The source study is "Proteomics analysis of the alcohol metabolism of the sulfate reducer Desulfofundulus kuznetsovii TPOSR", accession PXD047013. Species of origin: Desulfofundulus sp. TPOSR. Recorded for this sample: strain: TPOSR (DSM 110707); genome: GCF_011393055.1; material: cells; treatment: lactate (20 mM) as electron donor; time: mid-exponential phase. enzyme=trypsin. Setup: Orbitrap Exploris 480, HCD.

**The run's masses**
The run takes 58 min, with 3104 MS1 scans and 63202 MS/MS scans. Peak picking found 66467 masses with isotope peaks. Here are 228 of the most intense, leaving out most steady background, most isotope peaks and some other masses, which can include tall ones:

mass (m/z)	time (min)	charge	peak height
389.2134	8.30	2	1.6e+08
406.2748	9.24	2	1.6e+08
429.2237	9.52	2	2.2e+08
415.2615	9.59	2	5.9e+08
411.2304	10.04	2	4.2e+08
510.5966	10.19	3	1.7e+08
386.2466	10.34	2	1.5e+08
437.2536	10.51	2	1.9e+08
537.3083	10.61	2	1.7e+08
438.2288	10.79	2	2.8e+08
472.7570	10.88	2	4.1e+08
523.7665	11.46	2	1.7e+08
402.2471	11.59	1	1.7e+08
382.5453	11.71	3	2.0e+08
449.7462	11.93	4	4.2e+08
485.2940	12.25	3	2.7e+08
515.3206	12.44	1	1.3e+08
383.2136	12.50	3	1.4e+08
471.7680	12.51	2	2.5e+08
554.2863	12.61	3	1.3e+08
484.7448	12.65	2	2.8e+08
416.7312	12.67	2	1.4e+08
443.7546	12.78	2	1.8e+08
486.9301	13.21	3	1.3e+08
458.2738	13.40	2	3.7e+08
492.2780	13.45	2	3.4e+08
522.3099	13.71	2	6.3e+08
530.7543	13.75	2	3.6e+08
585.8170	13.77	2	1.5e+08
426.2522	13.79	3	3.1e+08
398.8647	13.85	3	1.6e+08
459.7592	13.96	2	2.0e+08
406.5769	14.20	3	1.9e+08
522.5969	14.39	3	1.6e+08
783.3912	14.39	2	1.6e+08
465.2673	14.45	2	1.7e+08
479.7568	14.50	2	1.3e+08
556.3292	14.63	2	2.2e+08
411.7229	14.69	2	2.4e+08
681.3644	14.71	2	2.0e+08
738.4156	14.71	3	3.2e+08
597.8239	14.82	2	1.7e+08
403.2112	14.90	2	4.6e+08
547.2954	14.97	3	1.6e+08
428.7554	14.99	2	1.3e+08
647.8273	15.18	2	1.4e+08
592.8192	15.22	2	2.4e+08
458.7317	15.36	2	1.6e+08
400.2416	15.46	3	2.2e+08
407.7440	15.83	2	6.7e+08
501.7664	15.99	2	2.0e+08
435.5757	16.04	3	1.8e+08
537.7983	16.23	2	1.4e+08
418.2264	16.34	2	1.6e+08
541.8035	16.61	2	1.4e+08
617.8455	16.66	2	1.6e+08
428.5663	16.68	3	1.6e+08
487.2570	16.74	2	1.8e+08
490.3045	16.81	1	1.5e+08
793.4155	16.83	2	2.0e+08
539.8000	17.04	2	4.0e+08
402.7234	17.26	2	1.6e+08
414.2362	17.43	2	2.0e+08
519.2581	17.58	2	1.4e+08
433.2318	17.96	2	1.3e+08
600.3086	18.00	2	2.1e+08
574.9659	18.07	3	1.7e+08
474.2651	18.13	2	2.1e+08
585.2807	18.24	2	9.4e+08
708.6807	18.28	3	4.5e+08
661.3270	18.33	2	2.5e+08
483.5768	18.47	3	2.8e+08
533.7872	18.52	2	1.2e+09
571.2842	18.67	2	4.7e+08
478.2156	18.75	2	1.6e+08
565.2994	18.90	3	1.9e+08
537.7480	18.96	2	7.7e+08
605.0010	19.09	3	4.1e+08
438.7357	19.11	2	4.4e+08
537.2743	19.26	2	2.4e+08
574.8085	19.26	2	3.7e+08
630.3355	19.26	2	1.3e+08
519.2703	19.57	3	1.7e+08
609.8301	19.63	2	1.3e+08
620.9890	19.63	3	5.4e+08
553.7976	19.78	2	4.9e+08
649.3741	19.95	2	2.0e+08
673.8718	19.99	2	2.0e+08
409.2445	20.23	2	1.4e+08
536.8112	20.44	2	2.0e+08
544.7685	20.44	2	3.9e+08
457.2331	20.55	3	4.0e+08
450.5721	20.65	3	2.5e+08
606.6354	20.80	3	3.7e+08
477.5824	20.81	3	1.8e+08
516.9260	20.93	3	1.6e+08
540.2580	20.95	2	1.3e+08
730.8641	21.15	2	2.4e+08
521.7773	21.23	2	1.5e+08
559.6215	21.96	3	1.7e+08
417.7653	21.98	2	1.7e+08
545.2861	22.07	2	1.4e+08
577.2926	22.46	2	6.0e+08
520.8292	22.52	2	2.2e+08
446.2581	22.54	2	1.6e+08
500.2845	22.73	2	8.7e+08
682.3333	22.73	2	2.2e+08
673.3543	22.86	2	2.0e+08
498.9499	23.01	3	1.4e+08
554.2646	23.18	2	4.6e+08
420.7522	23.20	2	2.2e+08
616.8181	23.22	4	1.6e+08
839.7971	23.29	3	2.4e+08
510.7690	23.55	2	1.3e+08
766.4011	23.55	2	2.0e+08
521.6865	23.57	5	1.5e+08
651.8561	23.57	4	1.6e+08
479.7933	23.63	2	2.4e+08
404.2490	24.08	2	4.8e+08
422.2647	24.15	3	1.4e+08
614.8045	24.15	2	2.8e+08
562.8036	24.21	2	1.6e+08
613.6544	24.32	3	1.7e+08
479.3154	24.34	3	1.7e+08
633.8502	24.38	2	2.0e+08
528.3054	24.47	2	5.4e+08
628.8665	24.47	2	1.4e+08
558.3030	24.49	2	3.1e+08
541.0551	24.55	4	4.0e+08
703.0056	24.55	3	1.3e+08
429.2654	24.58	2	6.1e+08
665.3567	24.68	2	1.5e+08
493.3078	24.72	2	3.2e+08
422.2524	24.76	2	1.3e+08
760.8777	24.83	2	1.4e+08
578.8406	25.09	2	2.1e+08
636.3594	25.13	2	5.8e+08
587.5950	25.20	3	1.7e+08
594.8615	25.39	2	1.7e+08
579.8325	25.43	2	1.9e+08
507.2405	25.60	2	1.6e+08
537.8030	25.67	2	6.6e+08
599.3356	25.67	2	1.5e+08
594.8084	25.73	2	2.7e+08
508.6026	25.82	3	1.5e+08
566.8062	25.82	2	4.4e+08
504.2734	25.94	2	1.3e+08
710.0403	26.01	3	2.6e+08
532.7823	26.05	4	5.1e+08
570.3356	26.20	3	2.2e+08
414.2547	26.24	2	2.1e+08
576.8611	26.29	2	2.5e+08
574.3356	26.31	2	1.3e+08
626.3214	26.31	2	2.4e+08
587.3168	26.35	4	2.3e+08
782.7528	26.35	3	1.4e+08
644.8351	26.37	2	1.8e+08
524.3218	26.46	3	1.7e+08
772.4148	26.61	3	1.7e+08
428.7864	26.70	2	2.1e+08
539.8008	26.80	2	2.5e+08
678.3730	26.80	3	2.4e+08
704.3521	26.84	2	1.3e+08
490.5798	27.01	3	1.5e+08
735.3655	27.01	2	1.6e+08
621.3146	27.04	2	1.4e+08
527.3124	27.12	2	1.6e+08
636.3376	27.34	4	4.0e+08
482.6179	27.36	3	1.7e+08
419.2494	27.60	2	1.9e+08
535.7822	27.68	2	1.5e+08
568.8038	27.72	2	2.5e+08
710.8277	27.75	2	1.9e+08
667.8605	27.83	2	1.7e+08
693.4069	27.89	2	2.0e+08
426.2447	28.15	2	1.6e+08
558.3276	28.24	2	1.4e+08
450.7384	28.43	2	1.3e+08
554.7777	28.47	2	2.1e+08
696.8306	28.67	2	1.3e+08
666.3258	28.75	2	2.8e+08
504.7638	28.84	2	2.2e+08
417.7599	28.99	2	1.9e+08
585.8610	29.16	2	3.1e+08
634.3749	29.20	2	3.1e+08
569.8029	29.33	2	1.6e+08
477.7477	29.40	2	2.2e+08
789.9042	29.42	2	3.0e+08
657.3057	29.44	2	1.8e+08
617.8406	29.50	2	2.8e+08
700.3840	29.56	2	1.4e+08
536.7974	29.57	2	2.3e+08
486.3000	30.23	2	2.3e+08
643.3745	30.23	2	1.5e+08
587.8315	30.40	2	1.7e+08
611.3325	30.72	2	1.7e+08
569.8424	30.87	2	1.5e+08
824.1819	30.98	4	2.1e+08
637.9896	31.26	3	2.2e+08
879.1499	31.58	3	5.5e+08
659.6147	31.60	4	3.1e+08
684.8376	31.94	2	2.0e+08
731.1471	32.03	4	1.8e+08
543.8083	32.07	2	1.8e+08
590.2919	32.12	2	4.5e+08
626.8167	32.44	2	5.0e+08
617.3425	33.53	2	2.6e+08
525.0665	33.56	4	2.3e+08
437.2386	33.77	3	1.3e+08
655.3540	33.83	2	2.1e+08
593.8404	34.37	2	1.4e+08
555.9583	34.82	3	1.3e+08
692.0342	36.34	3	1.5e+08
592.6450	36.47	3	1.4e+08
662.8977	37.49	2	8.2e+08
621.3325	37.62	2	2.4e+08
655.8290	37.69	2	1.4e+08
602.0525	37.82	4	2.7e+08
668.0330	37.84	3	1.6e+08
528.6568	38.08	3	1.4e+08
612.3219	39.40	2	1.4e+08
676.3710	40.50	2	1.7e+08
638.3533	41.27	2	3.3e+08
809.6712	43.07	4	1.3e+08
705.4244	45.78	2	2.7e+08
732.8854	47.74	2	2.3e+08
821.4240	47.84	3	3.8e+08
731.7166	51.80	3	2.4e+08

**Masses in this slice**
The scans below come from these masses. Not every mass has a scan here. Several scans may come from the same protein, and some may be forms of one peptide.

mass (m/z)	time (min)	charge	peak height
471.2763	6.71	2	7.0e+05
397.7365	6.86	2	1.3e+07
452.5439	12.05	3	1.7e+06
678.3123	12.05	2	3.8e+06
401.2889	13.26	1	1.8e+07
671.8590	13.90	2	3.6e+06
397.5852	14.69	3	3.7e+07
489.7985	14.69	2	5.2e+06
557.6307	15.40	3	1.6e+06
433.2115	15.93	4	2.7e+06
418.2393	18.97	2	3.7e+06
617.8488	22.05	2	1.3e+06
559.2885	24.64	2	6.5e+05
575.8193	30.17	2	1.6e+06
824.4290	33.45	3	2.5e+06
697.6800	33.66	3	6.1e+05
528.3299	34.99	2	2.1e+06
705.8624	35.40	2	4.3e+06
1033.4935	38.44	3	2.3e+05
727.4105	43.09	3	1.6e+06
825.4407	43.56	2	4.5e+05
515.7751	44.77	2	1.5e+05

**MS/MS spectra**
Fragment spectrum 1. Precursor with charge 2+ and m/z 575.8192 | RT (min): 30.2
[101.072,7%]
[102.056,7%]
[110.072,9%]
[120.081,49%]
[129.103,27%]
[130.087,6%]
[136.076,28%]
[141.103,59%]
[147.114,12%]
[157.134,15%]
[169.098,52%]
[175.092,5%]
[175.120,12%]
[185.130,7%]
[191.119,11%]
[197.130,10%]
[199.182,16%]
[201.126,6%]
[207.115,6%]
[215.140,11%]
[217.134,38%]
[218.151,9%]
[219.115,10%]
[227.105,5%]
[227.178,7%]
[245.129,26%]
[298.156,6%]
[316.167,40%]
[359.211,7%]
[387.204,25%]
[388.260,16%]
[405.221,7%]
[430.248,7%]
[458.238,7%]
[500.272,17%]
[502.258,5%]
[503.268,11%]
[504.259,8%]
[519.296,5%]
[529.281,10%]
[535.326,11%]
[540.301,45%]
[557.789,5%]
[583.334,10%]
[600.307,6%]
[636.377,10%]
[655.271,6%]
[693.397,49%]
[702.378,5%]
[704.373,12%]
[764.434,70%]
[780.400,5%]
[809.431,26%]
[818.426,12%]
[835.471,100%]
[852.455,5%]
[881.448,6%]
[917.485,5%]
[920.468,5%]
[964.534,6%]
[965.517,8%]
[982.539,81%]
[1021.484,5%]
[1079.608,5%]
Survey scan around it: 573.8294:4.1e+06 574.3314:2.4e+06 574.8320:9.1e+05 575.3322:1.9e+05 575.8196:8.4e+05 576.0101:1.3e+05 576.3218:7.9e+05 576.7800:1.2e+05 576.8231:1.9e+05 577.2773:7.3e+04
Proposed peptide: APFAAGTFGLAK
Reliability: 0.99
Alternative assignments: none in contention
Peak annotations:
835.471	y9
982.539	y10
764.434	y8
141.103	a2
169.098	b2
693.397	y7
120.081	imm. F
540.301	y11^2
316.167	b3
217.134	internal PF-28
129.103	y1-18
245.129	internal PF
387.204	b4
388.260	y4
157.134	internal LA-28
147.114	y1
191.119	internal FA-28
535.326	y5
219.115	internal FA
636.377	y6
218.151	y2
965.517	y10-17
185.130	internal LA
359.211	a4
430.248	a5
458.238	b5
964.534	y10-18
201.126	y2-17
298.156	b3-18
130.087	y1-17

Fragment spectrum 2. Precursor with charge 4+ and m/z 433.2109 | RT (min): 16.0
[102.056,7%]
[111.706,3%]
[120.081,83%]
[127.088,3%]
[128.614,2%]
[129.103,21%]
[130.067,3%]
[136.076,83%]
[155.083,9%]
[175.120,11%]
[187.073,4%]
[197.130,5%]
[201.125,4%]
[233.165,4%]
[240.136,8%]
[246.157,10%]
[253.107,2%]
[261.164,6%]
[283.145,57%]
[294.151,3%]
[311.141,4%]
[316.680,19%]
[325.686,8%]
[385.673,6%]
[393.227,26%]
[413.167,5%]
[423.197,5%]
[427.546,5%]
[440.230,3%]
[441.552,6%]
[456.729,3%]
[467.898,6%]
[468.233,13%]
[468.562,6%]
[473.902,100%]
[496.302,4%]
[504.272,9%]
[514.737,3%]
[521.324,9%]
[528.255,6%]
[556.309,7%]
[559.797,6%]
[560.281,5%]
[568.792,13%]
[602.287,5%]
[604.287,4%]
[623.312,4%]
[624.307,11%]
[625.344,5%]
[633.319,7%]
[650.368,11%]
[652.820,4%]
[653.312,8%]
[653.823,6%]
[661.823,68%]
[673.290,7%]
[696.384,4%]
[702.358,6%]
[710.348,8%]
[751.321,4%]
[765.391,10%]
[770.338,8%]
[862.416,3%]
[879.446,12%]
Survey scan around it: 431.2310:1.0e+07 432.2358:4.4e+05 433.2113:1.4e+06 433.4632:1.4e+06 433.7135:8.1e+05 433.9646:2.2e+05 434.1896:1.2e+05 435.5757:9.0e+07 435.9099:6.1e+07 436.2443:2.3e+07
Proposed peptide: FYPGEEKNDEKFAR
Reliability: 0.99
Alternative assignments: none in contention
Peak annotations:
473.902	y12^3
136.076	imm. Y
120.081	imm. F
661.823	y11^2
283.145	a2
393.227	y3
316.680	y5-18^2
568.792	y9^2
879.446	y7
624.307	y10-18^2
175.120	y1
650.368	y5
246.157	y2
765.391	y6
521.324	y4
504.272	y8^2
155.083	internal PG
653.312	y11-17^2
710.348	y12^2
325.686	y5^2
633.319	y10^2
102.056	imm. E
261.164	y4^2
528.255	y13^3
441.552	y11^3
413.167	internal PGEE
560.281	y9-17^2
311.141	b2
652.820	y11-18^2
187.073	internal GE
440.230	y7^2
862.416	y7-17
127.088	internal PG-28

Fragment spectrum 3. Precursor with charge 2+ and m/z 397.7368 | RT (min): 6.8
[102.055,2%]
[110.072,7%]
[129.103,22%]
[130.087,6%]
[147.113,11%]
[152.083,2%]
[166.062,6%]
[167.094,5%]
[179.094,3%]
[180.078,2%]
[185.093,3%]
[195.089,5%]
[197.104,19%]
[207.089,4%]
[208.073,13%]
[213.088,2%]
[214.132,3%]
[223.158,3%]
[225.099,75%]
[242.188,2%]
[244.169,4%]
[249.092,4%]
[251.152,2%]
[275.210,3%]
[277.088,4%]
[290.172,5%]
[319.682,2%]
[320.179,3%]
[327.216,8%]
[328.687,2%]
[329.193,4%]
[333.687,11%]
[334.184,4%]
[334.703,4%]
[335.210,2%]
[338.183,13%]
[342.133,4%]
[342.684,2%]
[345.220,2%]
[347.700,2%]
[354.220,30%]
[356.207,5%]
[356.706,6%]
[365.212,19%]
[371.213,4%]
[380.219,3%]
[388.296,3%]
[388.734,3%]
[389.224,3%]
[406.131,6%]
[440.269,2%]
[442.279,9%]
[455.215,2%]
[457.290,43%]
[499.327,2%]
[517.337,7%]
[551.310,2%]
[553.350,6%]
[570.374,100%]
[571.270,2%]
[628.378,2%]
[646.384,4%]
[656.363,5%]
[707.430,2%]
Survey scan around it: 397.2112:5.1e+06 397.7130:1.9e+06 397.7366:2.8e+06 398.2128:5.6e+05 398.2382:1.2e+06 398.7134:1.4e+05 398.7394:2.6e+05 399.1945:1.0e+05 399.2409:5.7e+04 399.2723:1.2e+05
Proposed peptide: SHLGRPK
Reliability: 0.98
Alternative assignments: none in contention
Peak annotations:
570.374	y5
225.099	b2
457.290	y4
354.220	y6^2
129.103	y1-18
197.104	a2
338.183	b3
147.113	y1
327.216	internal LGR
110.072	imm. H
130.087	y1-17
553.350	y5-17
207.089	b2-18
244.169	y2
388.734	p-18^2
214.132	internal GR
389.224	p-17^2
223.158	internal HL-28
251.152	internal HL
551.310	b5
707.430	y6

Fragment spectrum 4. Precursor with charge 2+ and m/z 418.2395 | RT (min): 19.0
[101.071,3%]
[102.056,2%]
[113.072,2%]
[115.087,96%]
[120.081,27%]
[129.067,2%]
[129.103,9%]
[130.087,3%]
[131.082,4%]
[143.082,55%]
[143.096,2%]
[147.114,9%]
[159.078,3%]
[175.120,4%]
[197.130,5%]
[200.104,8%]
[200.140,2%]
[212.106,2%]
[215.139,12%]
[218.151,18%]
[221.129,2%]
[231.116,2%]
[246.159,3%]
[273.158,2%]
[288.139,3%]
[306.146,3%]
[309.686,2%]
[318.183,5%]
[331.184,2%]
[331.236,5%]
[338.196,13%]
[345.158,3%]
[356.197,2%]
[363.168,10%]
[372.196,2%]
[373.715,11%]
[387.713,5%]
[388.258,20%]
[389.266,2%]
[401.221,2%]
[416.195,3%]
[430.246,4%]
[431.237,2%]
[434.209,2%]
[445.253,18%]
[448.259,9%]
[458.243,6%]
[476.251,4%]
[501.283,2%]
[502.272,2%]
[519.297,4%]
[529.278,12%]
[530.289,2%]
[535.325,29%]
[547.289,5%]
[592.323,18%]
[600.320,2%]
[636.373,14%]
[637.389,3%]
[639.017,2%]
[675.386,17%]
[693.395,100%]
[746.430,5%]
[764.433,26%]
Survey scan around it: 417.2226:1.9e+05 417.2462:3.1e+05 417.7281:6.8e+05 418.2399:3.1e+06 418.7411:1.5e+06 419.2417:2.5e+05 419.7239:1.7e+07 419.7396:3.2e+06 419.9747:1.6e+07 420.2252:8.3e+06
Against scan 1, this peptide measures about 315.16 Da lighter. Shared peaks include that scan's y1, y2, y4, y5, y6, y7 and y8. Shifted by that mass: scan 1's b5 to 143.082 (b2 here).
Proposed peptide: AAGTFGLAK
Reliability: 0.99
Alternative assignments: none in contention
Peak annotations:
693.395	y7
115.087	a2
143.082	b2
535.325	y5
120.081	imm. F
764.433	y8
388.258	y4
218.151	y2
675.386	y7-18
636.373	y6
338.196	y7-18^2
373.715	y8-18^2
363.168	internal GTFG
147.114	y1
129.103	y1-18
200.104	b3
746.430	y8-18
331.236	y3
318.183	internal FGL
131.082	internal GT-28
159.078	internal GT
130.087	y1-17
306.146	internal GTF
101.071	internal AG-28
309.686	y6-18^2
200.140	y2-18
129.067	internal AG
600.320	b7-18

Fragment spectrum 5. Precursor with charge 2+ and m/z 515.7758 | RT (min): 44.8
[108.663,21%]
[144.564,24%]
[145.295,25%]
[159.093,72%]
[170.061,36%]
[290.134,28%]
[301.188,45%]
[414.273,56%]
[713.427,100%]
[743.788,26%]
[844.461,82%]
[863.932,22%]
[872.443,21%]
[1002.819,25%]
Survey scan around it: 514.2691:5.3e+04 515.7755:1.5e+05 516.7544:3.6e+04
Proposed peptide: WMALDIGPK
Reliability: 0.99
Alternative assignments: none in contention
Peak annotations:
713.427	y7
844.461	y8
159.093	imm. W
414.273	y4
301.188	y3
290.134	a2

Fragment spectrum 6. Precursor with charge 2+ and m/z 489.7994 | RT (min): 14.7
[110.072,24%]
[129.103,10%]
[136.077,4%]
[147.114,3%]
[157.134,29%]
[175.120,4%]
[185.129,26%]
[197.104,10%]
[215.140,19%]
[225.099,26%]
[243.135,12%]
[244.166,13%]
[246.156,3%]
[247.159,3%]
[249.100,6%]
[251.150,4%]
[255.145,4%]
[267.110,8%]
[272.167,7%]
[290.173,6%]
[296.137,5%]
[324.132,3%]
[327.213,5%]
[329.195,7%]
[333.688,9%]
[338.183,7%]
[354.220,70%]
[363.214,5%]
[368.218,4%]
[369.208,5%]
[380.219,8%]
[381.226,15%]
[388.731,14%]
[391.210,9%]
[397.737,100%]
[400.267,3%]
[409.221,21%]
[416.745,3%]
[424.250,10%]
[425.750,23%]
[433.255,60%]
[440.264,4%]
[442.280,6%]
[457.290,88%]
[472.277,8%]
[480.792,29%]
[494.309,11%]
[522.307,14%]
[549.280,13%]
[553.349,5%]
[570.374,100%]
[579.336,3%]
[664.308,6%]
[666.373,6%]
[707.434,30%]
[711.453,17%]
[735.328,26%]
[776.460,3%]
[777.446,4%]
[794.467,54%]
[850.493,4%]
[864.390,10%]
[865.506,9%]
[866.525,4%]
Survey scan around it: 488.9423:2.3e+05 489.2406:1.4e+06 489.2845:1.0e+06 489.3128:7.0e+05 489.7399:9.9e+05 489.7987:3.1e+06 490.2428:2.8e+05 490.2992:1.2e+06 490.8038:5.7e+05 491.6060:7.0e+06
Relative to scan 3, this peptide measures about 184.13 Da heavier. Recurring here: that scan's y1, y2, y4, y5, y6 and y6^2. Shifted by that mass: that scan's b2 to 409.221 (b4 here), b3 to 522.307 (b5 here).
Proposed peptide: LASHLGRPK
Reliability: 0.99
Alternative assignments: none in contention
Peak annotations:
570.374	y5
397.737	y7^2
457.290	y4
354.220	y6^2
433.255	y8^2
794.467	y7
707.434	y6
480.792	p-18^2
157.134	a2
185.129	b2
225.099	internal SH
110.072	imm. H
409.221	b4
381.226	a4
522.307	b5
388.731	y7-18^2
244.166	y2
494.309	a5
129.103	y1-18
424.250	y8-18^2
197.104	internal SH-28
391.210	b4-18
865.506	y8
338.183	internal SHL
296.137	internal ASH
553.349	y5-17
327.213	internal LGR
440.264	y4-17
251.150	internal HL
368.218	b7^2
777.446	y7-17
400.267	y3
416.745	b8^2
776.460	y7-18
147.114	y1

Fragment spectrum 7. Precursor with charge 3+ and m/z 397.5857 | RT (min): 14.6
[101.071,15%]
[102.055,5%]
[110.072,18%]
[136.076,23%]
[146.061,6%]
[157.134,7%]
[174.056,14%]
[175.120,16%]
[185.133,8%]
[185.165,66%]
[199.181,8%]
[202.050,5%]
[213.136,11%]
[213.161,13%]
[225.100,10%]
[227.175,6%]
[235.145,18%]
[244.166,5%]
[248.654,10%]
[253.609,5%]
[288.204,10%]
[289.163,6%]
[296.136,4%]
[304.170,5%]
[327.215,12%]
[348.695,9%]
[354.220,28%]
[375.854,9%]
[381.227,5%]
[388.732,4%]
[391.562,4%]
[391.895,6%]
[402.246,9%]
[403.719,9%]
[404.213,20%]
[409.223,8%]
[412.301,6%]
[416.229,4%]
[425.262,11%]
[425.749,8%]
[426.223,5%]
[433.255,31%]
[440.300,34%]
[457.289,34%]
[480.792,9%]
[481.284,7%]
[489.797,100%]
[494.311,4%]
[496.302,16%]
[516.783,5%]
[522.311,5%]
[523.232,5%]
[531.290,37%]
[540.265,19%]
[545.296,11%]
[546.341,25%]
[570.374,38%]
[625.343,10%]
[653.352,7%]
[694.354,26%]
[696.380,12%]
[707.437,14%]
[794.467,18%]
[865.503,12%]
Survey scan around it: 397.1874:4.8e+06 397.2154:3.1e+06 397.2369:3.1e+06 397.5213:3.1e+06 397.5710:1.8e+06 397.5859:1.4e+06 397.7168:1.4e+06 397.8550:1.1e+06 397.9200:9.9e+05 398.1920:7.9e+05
Relative to scan 6, the neutral mass is about 212.15 Da heavier. The two peak together, so the shorter may have broken off the longer in the ion source. The peaks in common include scan 6's y2, y4, y5, y6, y6^2, y7, y8 and y8^2.
Proposed peptide: VILASHLGRPK
Reliability: 0.99
Alternative assignments: none in contention
Peak annotations:
489.797	y9^2
185.165	a2
570.374	y5
457.289	y4
433.255	y8^2
354.220	y6^2
546.341	y10^2
794.467	y7
110.072	imm. H
707.437	y6
213.161	b2
865.503	y8
327.215	internal LGR
225.100	internal SH
480.792	y9-18^2
199.181	internal IL-28
409.223	internal LASH
481.284	y9-17^2
227.175	internal IL
244.166	y2
388.732	y7-18^2
296.136	internal ASH

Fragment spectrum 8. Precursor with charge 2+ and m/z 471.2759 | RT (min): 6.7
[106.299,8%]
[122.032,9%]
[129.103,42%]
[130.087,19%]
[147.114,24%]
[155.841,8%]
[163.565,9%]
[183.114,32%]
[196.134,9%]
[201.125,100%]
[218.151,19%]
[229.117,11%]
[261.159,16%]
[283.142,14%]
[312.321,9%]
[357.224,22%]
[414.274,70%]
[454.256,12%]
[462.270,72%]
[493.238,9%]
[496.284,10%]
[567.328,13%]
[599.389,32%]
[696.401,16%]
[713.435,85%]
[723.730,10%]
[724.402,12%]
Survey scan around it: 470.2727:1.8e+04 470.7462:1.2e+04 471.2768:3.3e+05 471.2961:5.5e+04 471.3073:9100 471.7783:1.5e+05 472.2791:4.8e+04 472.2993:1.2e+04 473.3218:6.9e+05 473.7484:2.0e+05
Proposed peptide: EVNGKPVAK
Reliability: 0.99
Alternative assignments: none in contention
Peak annotations:
201.125	a2
713.435	y7
462.270	p-18^2
414.274	y4
129.103	y1-18
599.389	y6
147.114	y1
357.224	y7^2
218.151	y2
130.087	y1-17
696.401	y7-17
724.402	b7
229.117	b2

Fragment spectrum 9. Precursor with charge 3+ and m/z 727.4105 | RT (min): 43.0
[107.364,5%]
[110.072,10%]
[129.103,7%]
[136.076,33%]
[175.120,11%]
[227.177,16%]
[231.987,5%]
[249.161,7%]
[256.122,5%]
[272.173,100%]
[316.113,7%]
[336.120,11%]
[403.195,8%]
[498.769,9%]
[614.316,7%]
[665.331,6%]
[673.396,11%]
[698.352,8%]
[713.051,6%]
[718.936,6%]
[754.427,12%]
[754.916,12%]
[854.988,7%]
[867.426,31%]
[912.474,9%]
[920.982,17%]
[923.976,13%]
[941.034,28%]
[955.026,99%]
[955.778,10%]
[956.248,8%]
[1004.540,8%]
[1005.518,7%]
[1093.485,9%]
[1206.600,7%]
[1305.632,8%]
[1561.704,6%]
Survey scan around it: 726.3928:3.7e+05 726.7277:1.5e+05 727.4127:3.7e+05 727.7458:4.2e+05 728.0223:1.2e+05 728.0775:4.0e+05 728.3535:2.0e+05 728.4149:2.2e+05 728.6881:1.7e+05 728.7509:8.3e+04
Proposed peptide: LLLPVDLVVAEAARPEAEPR with a sodium ion in place of a proton (+21.982 Da); the site is not settled
Reliability: 0.40
Alternative assignments: none of these - 0.60
Peak annotations:
272.173	y2
955.026	b18^2
920.982	y17^2
227.177	b2
754.427	y14^2
175.120	y1
673.396	b6
912.474	y17-17^2
498.769	y9^2
698.352	y6
854.988	b16^2

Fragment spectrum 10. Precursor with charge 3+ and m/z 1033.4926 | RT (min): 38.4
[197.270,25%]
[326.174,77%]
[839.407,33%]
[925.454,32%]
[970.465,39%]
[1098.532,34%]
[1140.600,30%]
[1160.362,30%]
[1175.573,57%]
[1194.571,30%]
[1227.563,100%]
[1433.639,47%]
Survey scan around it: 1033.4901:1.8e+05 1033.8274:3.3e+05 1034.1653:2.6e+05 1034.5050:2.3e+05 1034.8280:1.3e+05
Proposed peptide: GRIYYWMAGEPLDLEENGDDTDVQAIK
Reliability: 0.60
Alternative assignments: none of these - 0.40
Peak annotations:
1227.563	b10
326.174	internal PLD
1175.573	y11
1433.639	y13
970.465	b7
1098.532	b9
839.407	b6

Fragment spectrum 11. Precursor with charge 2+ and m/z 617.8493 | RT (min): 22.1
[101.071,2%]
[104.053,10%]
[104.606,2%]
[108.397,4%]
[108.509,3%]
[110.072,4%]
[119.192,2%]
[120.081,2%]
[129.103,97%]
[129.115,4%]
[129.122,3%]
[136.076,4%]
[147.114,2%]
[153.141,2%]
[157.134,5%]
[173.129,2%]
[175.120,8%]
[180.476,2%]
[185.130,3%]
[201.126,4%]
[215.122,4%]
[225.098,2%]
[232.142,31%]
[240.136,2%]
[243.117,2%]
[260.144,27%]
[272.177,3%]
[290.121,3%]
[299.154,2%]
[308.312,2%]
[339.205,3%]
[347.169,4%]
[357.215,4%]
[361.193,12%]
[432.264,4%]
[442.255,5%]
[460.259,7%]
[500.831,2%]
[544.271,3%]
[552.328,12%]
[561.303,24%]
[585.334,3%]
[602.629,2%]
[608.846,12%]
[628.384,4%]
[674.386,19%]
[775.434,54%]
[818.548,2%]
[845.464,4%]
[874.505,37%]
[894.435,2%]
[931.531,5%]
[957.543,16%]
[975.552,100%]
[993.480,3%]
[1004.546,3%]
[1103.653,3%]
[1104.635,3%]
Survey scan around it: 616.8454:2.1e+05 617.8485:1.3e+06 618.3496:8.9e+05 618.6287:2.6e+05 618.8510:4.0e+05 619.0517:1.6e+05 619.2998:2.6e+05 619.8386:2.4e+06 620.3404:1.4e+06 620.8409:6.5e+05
Proposed peptide: MKTVTLTIDGR
Reliability: 0.90
Alternative assignments: MKTVTITIDGR - 0.05
Leucine and isoleucine cannot be told apart here.
Peak annotations under the best match:
975.552	y9
874.505	y8
232.142	y2
260.144	b2
957.543	y9-18
552.328	y10^2
608.846	p-18^2
361.193	b3
104.053	imm. M
175.120	y1
460.259	b4
442.255	b4-18
347.169	y3
201.126	internal TV
432.264	a4
129.115	imm. R
1103.653	y10
544.271	y5-17
243.117	b2-17
173.129	internal TV-28

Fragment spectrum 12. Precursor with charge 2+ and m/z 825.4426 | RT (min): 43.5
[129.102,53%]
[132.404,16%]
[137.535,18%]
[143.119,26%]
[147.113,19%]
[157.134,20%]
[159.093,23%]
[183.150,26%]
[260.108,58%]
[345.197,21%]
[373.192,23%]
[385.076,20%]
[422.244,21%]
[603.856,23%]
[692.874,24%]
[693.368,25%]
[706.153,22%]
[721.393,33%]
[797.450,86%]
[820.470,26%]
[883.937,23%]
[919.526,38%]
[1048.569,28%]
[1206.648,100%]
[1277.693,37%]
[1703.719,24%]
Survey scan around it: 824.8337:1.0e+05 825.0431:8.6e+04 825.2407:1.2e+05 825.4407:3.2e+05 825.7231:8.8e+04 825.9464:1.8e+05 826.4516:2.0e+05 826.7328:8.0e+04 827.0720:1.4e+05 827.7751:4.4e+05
Proposed peptide: AMGLAGTEVVAEVFAGK
Reliability: 0.90
Alternative assignments: none in contention
Peak annotations:
1206.648	y12
260.108	b3
129.102	y1-18
919.526	y9
1277.693	y13
721.393	y7
1048.569	y10
820.470	y8
373.192	b4
345.197	a4
422.244	y4
147.113	y1

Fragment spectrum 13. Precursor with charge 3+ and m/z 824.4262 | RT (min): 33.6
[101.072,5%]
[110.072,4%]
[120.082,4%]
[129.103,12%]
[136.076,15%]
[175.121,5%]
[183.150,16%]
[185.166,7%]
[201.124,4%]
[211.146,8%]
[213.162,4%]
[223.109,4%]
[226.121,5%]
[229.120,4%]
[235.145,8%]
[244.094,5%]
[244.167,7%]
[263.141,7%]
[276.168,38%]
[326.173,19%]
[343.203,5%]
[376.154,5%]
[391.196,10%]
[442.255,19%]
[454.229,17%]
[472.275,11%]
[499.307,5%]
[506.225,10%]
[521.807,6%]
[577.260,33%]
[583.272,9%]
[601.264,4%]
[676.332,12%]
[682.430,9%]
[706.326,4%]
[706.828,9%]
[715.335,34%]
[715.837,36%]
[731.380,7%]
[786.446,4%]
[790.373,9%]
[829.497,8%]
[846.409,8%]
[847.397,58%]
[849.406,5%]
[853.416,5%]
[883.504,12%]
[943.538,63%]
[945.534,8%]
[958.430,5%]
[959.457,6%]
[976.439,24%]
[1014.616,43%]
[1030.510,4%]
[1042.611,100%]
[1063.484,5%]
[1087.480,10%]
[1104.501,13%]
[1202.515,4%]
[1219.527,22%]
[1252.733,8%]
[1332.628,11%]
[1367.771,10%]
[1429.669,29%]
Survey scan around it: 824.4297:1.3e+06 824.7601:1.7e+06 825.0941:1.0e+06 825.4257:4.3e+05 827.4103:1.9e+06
Proposed peptide: VLVRVDFNVPLDQEGNVADDTR
Reliability: 0.99
Alternative assignments: none in contention
Peak annotations:
1042.611	b9
943.538	b8
847.397	y8
1014.616	a9
276.168	y2
715.837	y13^2 M+1
715.335	y13^2
577.260	y5
1429.669	y13
976.439	y9
1219.527	y11
326.173	internal PLD
454.229	internal PLDQ
183.150	internal PL-28
1104.501	y10
676.332	y6
472.275	b8^2
1332.628	y12
391.196	y3
506.225	y4
1087.480	y10-17
1367.771	b12
583.272	internal PLDQE
682.430	b6
706.828	y13-17^2
790.373	y7
1252.733	b11
211.146	internal PL
829.497	b7
185.166	a2
521.807	b9^2
244.094	internal DQ
101.072	imm. Q
958.430	y9-18
175.121	y1
213.162	b2
201.124	internal LD-28
120.082	imm. F
601.264	y11-18^2
706.326	y13-18^2
229.120	internal LD
1202.515	y11-17

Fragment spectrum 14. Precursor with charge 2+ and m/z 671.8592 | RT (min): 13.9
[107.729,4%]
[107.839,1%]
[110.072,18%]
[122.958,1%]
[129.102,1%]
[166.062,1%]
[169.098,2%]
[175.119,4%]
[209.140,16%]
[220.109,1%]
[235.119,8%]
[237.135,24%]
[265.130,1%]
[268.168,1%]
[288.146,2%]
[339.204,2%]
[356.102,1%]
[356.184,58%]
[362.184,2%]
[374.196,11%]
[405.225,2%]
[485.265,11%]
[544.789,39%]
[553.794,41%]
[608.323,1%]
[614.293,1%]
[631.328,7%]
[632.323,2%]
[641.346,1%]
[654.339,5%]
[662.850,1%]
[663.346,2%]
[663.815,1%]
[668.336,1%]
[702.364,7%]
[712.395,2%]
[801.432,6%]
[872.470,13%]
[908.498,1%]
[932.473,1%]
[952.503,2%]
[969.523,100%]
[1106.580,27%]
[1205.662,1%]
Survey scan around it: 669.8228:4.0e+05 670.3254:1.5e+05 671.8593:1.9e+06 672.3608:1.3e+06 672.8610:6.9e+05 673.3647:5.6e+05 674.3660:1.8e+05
Proposed peptide: HVHPAVAPVMER
Reliability: 0.99
Alternative assignments: none in contention
Peak annotations:
969.523	y9
356.184	b3-18
553.794	y10^2
544.789	y10-18^2
1106.580	y10
237.135	b2
110.072	imm. H
209.140	a2
872.470	y8
374.196	b3
485.265	y9^2
235.119	internal HP
631.328	y5
702.364	y6
801.432	y7
175.119	y1
339.204	internal PAVA
169.098	internal PA
952.503	y9-17
663.346	p-17^2
712.395	b7
405.225	b8^2
662.850	p-18^2
614.293	y5-17
1205.662	y11
268.168	internal PAV

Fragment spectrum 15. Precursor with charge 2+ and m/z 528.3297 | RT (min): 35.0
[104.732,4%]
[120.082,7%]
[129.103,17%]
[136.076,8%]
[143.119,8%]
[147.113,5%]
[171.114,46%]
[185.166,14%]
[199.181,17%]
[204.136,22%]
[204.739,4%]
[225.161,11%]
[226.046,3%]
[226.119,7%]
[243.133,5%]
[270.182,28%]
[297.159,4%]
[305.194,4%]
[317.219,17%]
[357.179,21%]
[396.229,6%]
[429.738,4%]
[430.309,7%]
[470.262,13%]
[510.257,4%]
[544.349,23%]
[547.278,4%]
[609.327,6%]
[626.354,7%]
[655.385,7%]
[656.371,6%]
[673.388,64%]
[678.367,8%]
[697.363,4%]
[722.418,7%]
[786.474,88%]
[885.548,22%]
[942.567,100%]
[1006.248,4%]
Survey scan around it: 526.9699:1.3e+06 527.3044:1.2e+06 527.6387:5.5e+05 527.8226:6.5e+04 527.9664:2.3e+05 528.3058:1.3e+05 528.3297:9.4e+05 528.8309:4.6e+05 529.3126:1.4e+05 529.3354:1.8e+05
Proposed peptide: IGVIENLLGK
Reliability: 0.99
Alternative assignments: none in contention
Peak annotations:
942.567	y9
786.474	y7
673.388	y6
171.114	b2
270.182	b3
544.349	y5
885.548	y8
204.136	y2
357.179	internal IEN
317.219	y3
129.103	y1-18
470.262	internal IENL
143.119	a2
722.418	b7-17
655.385	y6-18
430.309	y4
626.354	b6
609.327	b6-17
656.371	y6-17
147.113	y1
243.133	internal IE

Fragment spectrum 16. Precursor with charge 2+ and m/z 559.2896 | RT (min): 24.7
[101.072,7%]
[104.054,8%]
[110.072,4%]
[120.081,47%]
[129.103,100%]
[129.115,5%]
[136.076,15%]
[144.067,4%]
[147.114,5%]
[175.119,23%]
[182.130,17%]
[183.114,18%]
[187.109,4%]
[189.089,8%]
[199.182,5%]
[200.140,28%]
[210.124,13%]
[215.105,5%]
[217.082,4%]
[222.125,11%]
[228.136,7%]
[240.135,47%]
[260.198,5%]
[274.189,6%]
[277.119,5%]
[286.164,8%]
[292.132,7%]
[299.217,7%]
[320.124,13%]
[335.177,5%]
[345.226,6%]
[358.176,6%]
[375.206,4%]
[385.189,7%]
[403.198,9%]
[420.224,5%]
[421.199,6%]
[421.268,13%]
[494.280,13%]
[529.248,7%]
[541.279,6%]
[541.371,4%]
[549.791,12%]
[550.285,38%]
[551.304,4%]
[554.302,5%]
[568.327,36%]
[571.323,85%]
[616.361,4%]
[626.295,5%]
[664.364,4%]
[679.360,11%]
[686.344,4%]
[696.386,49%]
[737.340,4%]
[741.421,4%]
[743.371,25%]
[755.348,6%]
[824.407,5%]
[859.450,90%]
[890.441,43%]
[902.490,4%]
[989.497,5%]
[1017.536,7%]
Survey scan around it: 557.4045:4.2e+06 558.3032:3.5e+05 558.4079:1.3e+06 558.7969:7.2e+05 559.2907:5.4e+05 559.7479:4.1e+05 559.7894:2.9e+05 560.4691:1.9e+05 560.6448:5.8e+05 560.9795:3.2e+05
Proposed peptide: QVFGDPEGLR
Reliability: 0.99
Alternative assignments: none in contention
Peak annotations:
571.323	y5
120.081	imm. F
890.441	y8
550.285	p-18^2
200.140	a2
743.371	y7
175.119	y1
210.124	b2-18
320.124	internal FGD
286.164	y5^2
101.072	a1
228.136	b2
529.248	b5-18
755.348	b7-18
358.176	b3-17
345.226	y3
554.302	y5-17
129.115	imm. R
626.295	b6-18
989.497	y9
686.344	y6
375.206	b3

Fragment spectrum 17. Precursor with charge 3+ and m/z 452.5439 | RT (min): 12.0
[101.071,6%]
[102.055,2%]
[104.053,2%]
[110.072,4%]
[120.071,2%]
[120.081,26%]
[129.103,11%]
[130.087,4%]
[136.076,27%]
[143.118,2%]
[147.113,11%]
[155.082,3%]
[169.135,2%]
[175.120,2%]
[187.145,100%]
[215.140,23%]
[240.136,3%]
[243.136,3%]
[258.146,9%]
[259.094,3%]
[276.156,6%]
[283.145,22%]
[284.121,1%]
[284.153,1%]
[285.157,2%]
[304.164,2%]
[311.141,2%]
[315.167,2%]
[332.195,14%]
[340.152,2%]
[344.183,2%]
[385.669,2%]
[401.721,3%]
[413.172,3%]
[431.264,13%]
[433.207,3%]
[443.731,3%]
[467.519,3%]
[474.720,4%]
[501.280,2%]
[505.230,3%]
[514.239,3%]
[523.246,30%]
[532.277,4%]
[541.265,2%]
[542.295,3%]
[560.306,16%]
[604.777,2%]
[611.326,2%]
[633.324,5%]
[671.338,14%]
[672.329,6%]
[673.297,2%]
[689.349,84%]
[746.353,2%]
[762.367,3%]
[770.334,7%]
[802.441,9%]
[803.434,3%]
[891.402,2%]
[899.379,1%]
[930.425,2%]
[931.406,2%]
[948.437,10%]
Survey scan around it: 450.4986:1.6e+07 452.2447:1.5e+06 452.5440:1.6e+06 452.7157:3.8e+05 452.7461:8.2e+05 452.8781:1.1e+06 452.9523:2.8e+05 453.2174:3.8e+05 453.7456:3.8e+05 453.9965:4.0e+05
Against scan 2, the neutral mass is about 374.20 Da lighter. Shared peaks include that scan's b2. Moved by the same mass, divided by the ion's charge: scan 2's y5 to 276.156 (y2 here), y7 to 505.230 (y4 here), y11^2 to 474.720 (y8^2 here), y12^2 to 523.246 (y9^2 here).
Proposed peptide: FYPGEEKNDEK
Reliability: 0.99
Alternative assignments: none in contention
Peak annotations:
523.246	y9^2
136.076	imm. Y
120.081	imm. F
283.145	a2
129.103	y1-18
147.113	y1
948.437	y8
258.146	y2-18
276.156	y2
633.324	y5
130.087	y1-17
474.720	y8^2
413.172	internal PGEE
505.230	y4
514.239	y9-18^2
762.367	y6
311.141	b2
931.406	y8-17
102.055	imm. E
891.402	y7
604.777	y10^2
541.265	internal PGEEK
930.425	y8-18
Further peaks fit a co-eluting peptide: TLEEVGQK (2+, m/z 452.24): b2 215.140, y3 332.195, b3 344.183, y4 431.264, y5 560.306, y6 689.349

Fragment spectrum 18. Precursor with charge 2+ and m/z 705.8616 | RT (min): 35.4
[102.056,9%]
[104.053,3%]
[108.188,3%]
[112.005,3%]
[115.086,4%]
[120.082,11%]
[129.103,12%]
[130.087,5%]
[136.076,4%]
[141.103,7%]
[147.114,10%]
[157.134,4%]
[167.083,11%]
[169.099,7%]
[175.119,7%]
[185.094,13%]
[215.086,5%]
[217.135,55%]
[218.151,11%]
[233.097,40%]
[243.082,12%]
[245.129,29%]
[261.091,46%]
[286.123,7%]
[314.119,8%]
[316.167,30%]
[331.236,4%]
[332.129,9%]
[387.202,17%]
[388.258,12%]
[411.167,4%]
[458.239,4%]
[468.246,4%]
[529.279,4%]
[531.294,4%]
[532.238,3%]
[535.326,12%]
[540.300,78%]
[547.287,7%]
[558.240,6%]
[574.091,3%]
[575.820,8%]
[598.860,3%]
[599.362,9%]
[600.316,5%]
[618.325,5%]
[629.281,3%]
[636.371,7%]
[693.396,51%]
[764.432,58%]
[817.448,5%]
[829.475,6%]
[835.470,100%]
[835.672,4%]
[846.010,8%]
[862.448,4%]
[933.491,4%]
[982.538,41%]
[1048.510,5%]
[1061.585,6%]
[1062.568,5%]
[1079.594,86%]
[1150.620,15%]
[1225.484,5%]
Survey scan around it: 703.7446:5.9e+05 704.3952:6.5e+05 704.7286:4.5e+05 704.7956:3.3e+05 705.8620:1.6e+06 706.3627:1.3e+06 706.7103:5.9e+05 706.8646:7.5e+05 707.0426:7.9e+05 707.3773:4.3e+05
Compared with scan 1, this peptide measures about 260.08 Da heavier. Recurring here: that scan's y4, y5, y6, y7, y8, y9, y10 and y11^2.
Proposed peptide: EMAPFAAGTFGLAK
Reliability: 0.99
Alternative assignments: none in contention
Peak annotations:
835.470	y9
1079.594	y11
540.300	y11^2
764.432	y8
217.135	internal PF-28
693.396	y7
261.091	b2
982.538	y10
233.097	a2
316.167	internal APF
245.129	internal PF
387.202	internal APFA
1150.620	y12
243.082	b2-18
535.326	y5
129.103	y1-18
388.258	y4
218.151	y2
120.082	imm. F
147.114	y1
332.129	b3
102.056	a1
575.820	y12^2
314.119	b3-18
169.099	internal AP
141.103	internal AP-28
636.371	y6
558.240	b5-18
1061.585	y11-18
130.087	y1-17
1062.568	y11-17
331.236	y3
531.294	y11-18^2
411.167	b4-18
629.281	b6-18
104.053	imm. M

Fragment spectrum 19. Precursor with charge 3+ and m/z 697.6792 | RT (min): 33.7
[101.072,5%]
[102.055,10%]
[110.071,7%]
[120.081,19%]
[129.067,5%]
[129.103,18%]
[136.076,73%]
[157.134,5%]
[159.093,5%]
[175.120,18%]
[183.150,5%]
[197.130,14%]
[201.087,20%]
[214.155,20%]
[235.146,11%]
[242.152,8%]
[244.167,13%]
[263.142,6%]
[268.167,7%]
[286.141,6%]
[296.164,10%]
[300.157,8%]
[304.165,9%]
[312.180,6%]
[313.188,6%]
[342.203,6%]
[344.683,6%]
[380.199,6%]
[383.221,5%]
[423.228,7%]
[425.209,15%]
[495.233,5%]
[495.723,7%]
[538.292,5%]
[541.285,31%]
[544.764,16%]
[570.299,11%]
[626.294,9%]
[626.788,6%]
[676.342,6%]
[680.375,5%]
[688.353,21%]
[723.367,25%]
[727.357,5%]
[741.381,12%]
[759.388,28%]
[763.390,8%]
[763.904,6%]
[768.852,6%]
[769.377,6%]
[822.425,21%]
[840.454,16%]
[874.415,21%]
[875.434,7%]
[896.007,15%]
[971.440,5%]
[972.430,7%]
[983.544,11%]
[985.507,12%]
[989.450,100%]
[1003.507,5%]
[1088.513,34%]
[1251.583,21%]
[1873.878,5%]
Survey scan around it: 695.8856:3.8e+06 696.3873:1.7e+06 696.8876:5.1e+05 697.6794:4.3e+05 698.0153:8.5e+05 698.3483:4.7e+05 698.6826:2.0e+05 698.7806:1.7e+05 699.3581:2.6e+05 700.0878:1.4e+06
Proposed peptide: QLAELADVYVN[+0.9840]DAFGTAHR
Reliability: 0.99
Alternative assignments: none in contention
Peak annotations:
989.450	y9
136.076	imm. Y
1088.513	y10
541.285	y5
759.388	y7
723.367	b7-18
688.353	y6
874.415	y8
822.425	b8-18
1251.583	y11
201.087	internal AE
214.155	a2
120.081	imm. F
175.120	y1
840.454	b8
544.764	y10^2
425.209	b4-17
741.381	b7
985.507	b9-18
235.146	internal VY-28
102.055	imm. E
296.164	b3-17
626.294	y11^2
300.157	internal LAD
242.152	b2
972.430	y9-17
110.071	imm. H
286.141	internal ADV
380.199	y7^2
313.188	b3
344.683	y6^2
312.180	y2
263.142	internal VY
768.852	y14^2
101.072	a1
1003.507	b9
495.233	y9^2
971.440	y9-18
538.292	b5-17
383.221	y3

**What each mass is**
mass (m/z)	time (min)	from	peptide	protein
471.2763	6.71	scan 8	EVNGKPVAK	Nicotinate phosphoribosyltransferase (A0A1M6KG07)
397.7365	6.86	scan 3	SHLGRPK	pgk
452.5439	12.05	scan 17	FYPGEEKNDEK	pgk
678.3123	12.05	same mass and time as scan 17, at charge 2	FYPGEEKNDEK	pgk
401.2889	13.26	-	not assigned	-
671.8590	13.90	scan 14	HVHPAVAPVMER	Nicotinate phosphoribosyltransferase (A0A1M6KG07)
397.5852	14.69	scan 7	VILASHLGRPK	pgk
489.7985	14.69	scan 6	LASHLGRPK	pgk
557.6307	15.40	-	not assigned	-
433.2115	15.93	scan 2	FYPGEEKNDEKFAR	pgk
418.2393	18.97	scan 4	AAGTFGLAK	pgk
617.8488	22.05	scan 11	MKTVTLTIDGR	Ferredoxin (A0A1M6G4D0)
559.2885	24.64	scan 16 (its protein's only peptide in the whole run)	QVFGDPEGLR	Energy-coupling factor transporter ATP-binding protein EcfA2 (A0A1M6GAQ0) (rests on one peptide)
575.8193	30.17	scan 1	APFAAGTFGLAK	pgk
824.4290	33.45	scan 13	VLVRVDFNVPLDQEGNVADDTR	pgk
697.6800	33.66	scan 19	QLAELADVYVN[+0.9840]DAFGTAHR	pgk
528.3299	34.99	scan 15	IGVIENLLGK	pgk
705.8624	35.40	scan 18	EMAPFAAGTFGLAK	pgk
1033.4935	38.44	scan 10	GRIYYWMAGEPLDLEENGDDTDVQAIK (uncertain)	surE, if the peptide is right
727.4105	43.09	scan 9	LLLPVDLVVAEAARPEAEPR plus a sodium ion in place of a proton (+21.982 Da), site not determined (only a guess)	pgk, if the peptide is right
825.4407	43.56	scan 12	AMGLAGTEVVAEVFAGK	Nicotinate phosphoribosyltransferase (A0A1M6KG07)
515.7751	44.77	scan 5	WMALDIGPK	pgk

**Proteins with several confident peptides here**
- Scans 1, 2, 3, 4, 5, 6, 7, 13, 15, 17, 18 and 19: 12 peptides of Phosphoglycerate kinase (pgk, A0A1M6C497, Desulfofundulus thermosubterraneus). These scans cover residues 15-36, 54-64, 119-151, 202-211, 290-298 and 323-336 of its 395 residues. Scan 9 may belong here too.
- Scans 8, 12 and 14: 3 peptides of Nicotinate phosphoribosyltransferase (SAMN02745219_02873, A0A1M6KG07, Desulfofundulus thermosubterraneus). These scans cover residues 51-67, 153-164 and 322-330 of its 347 residues.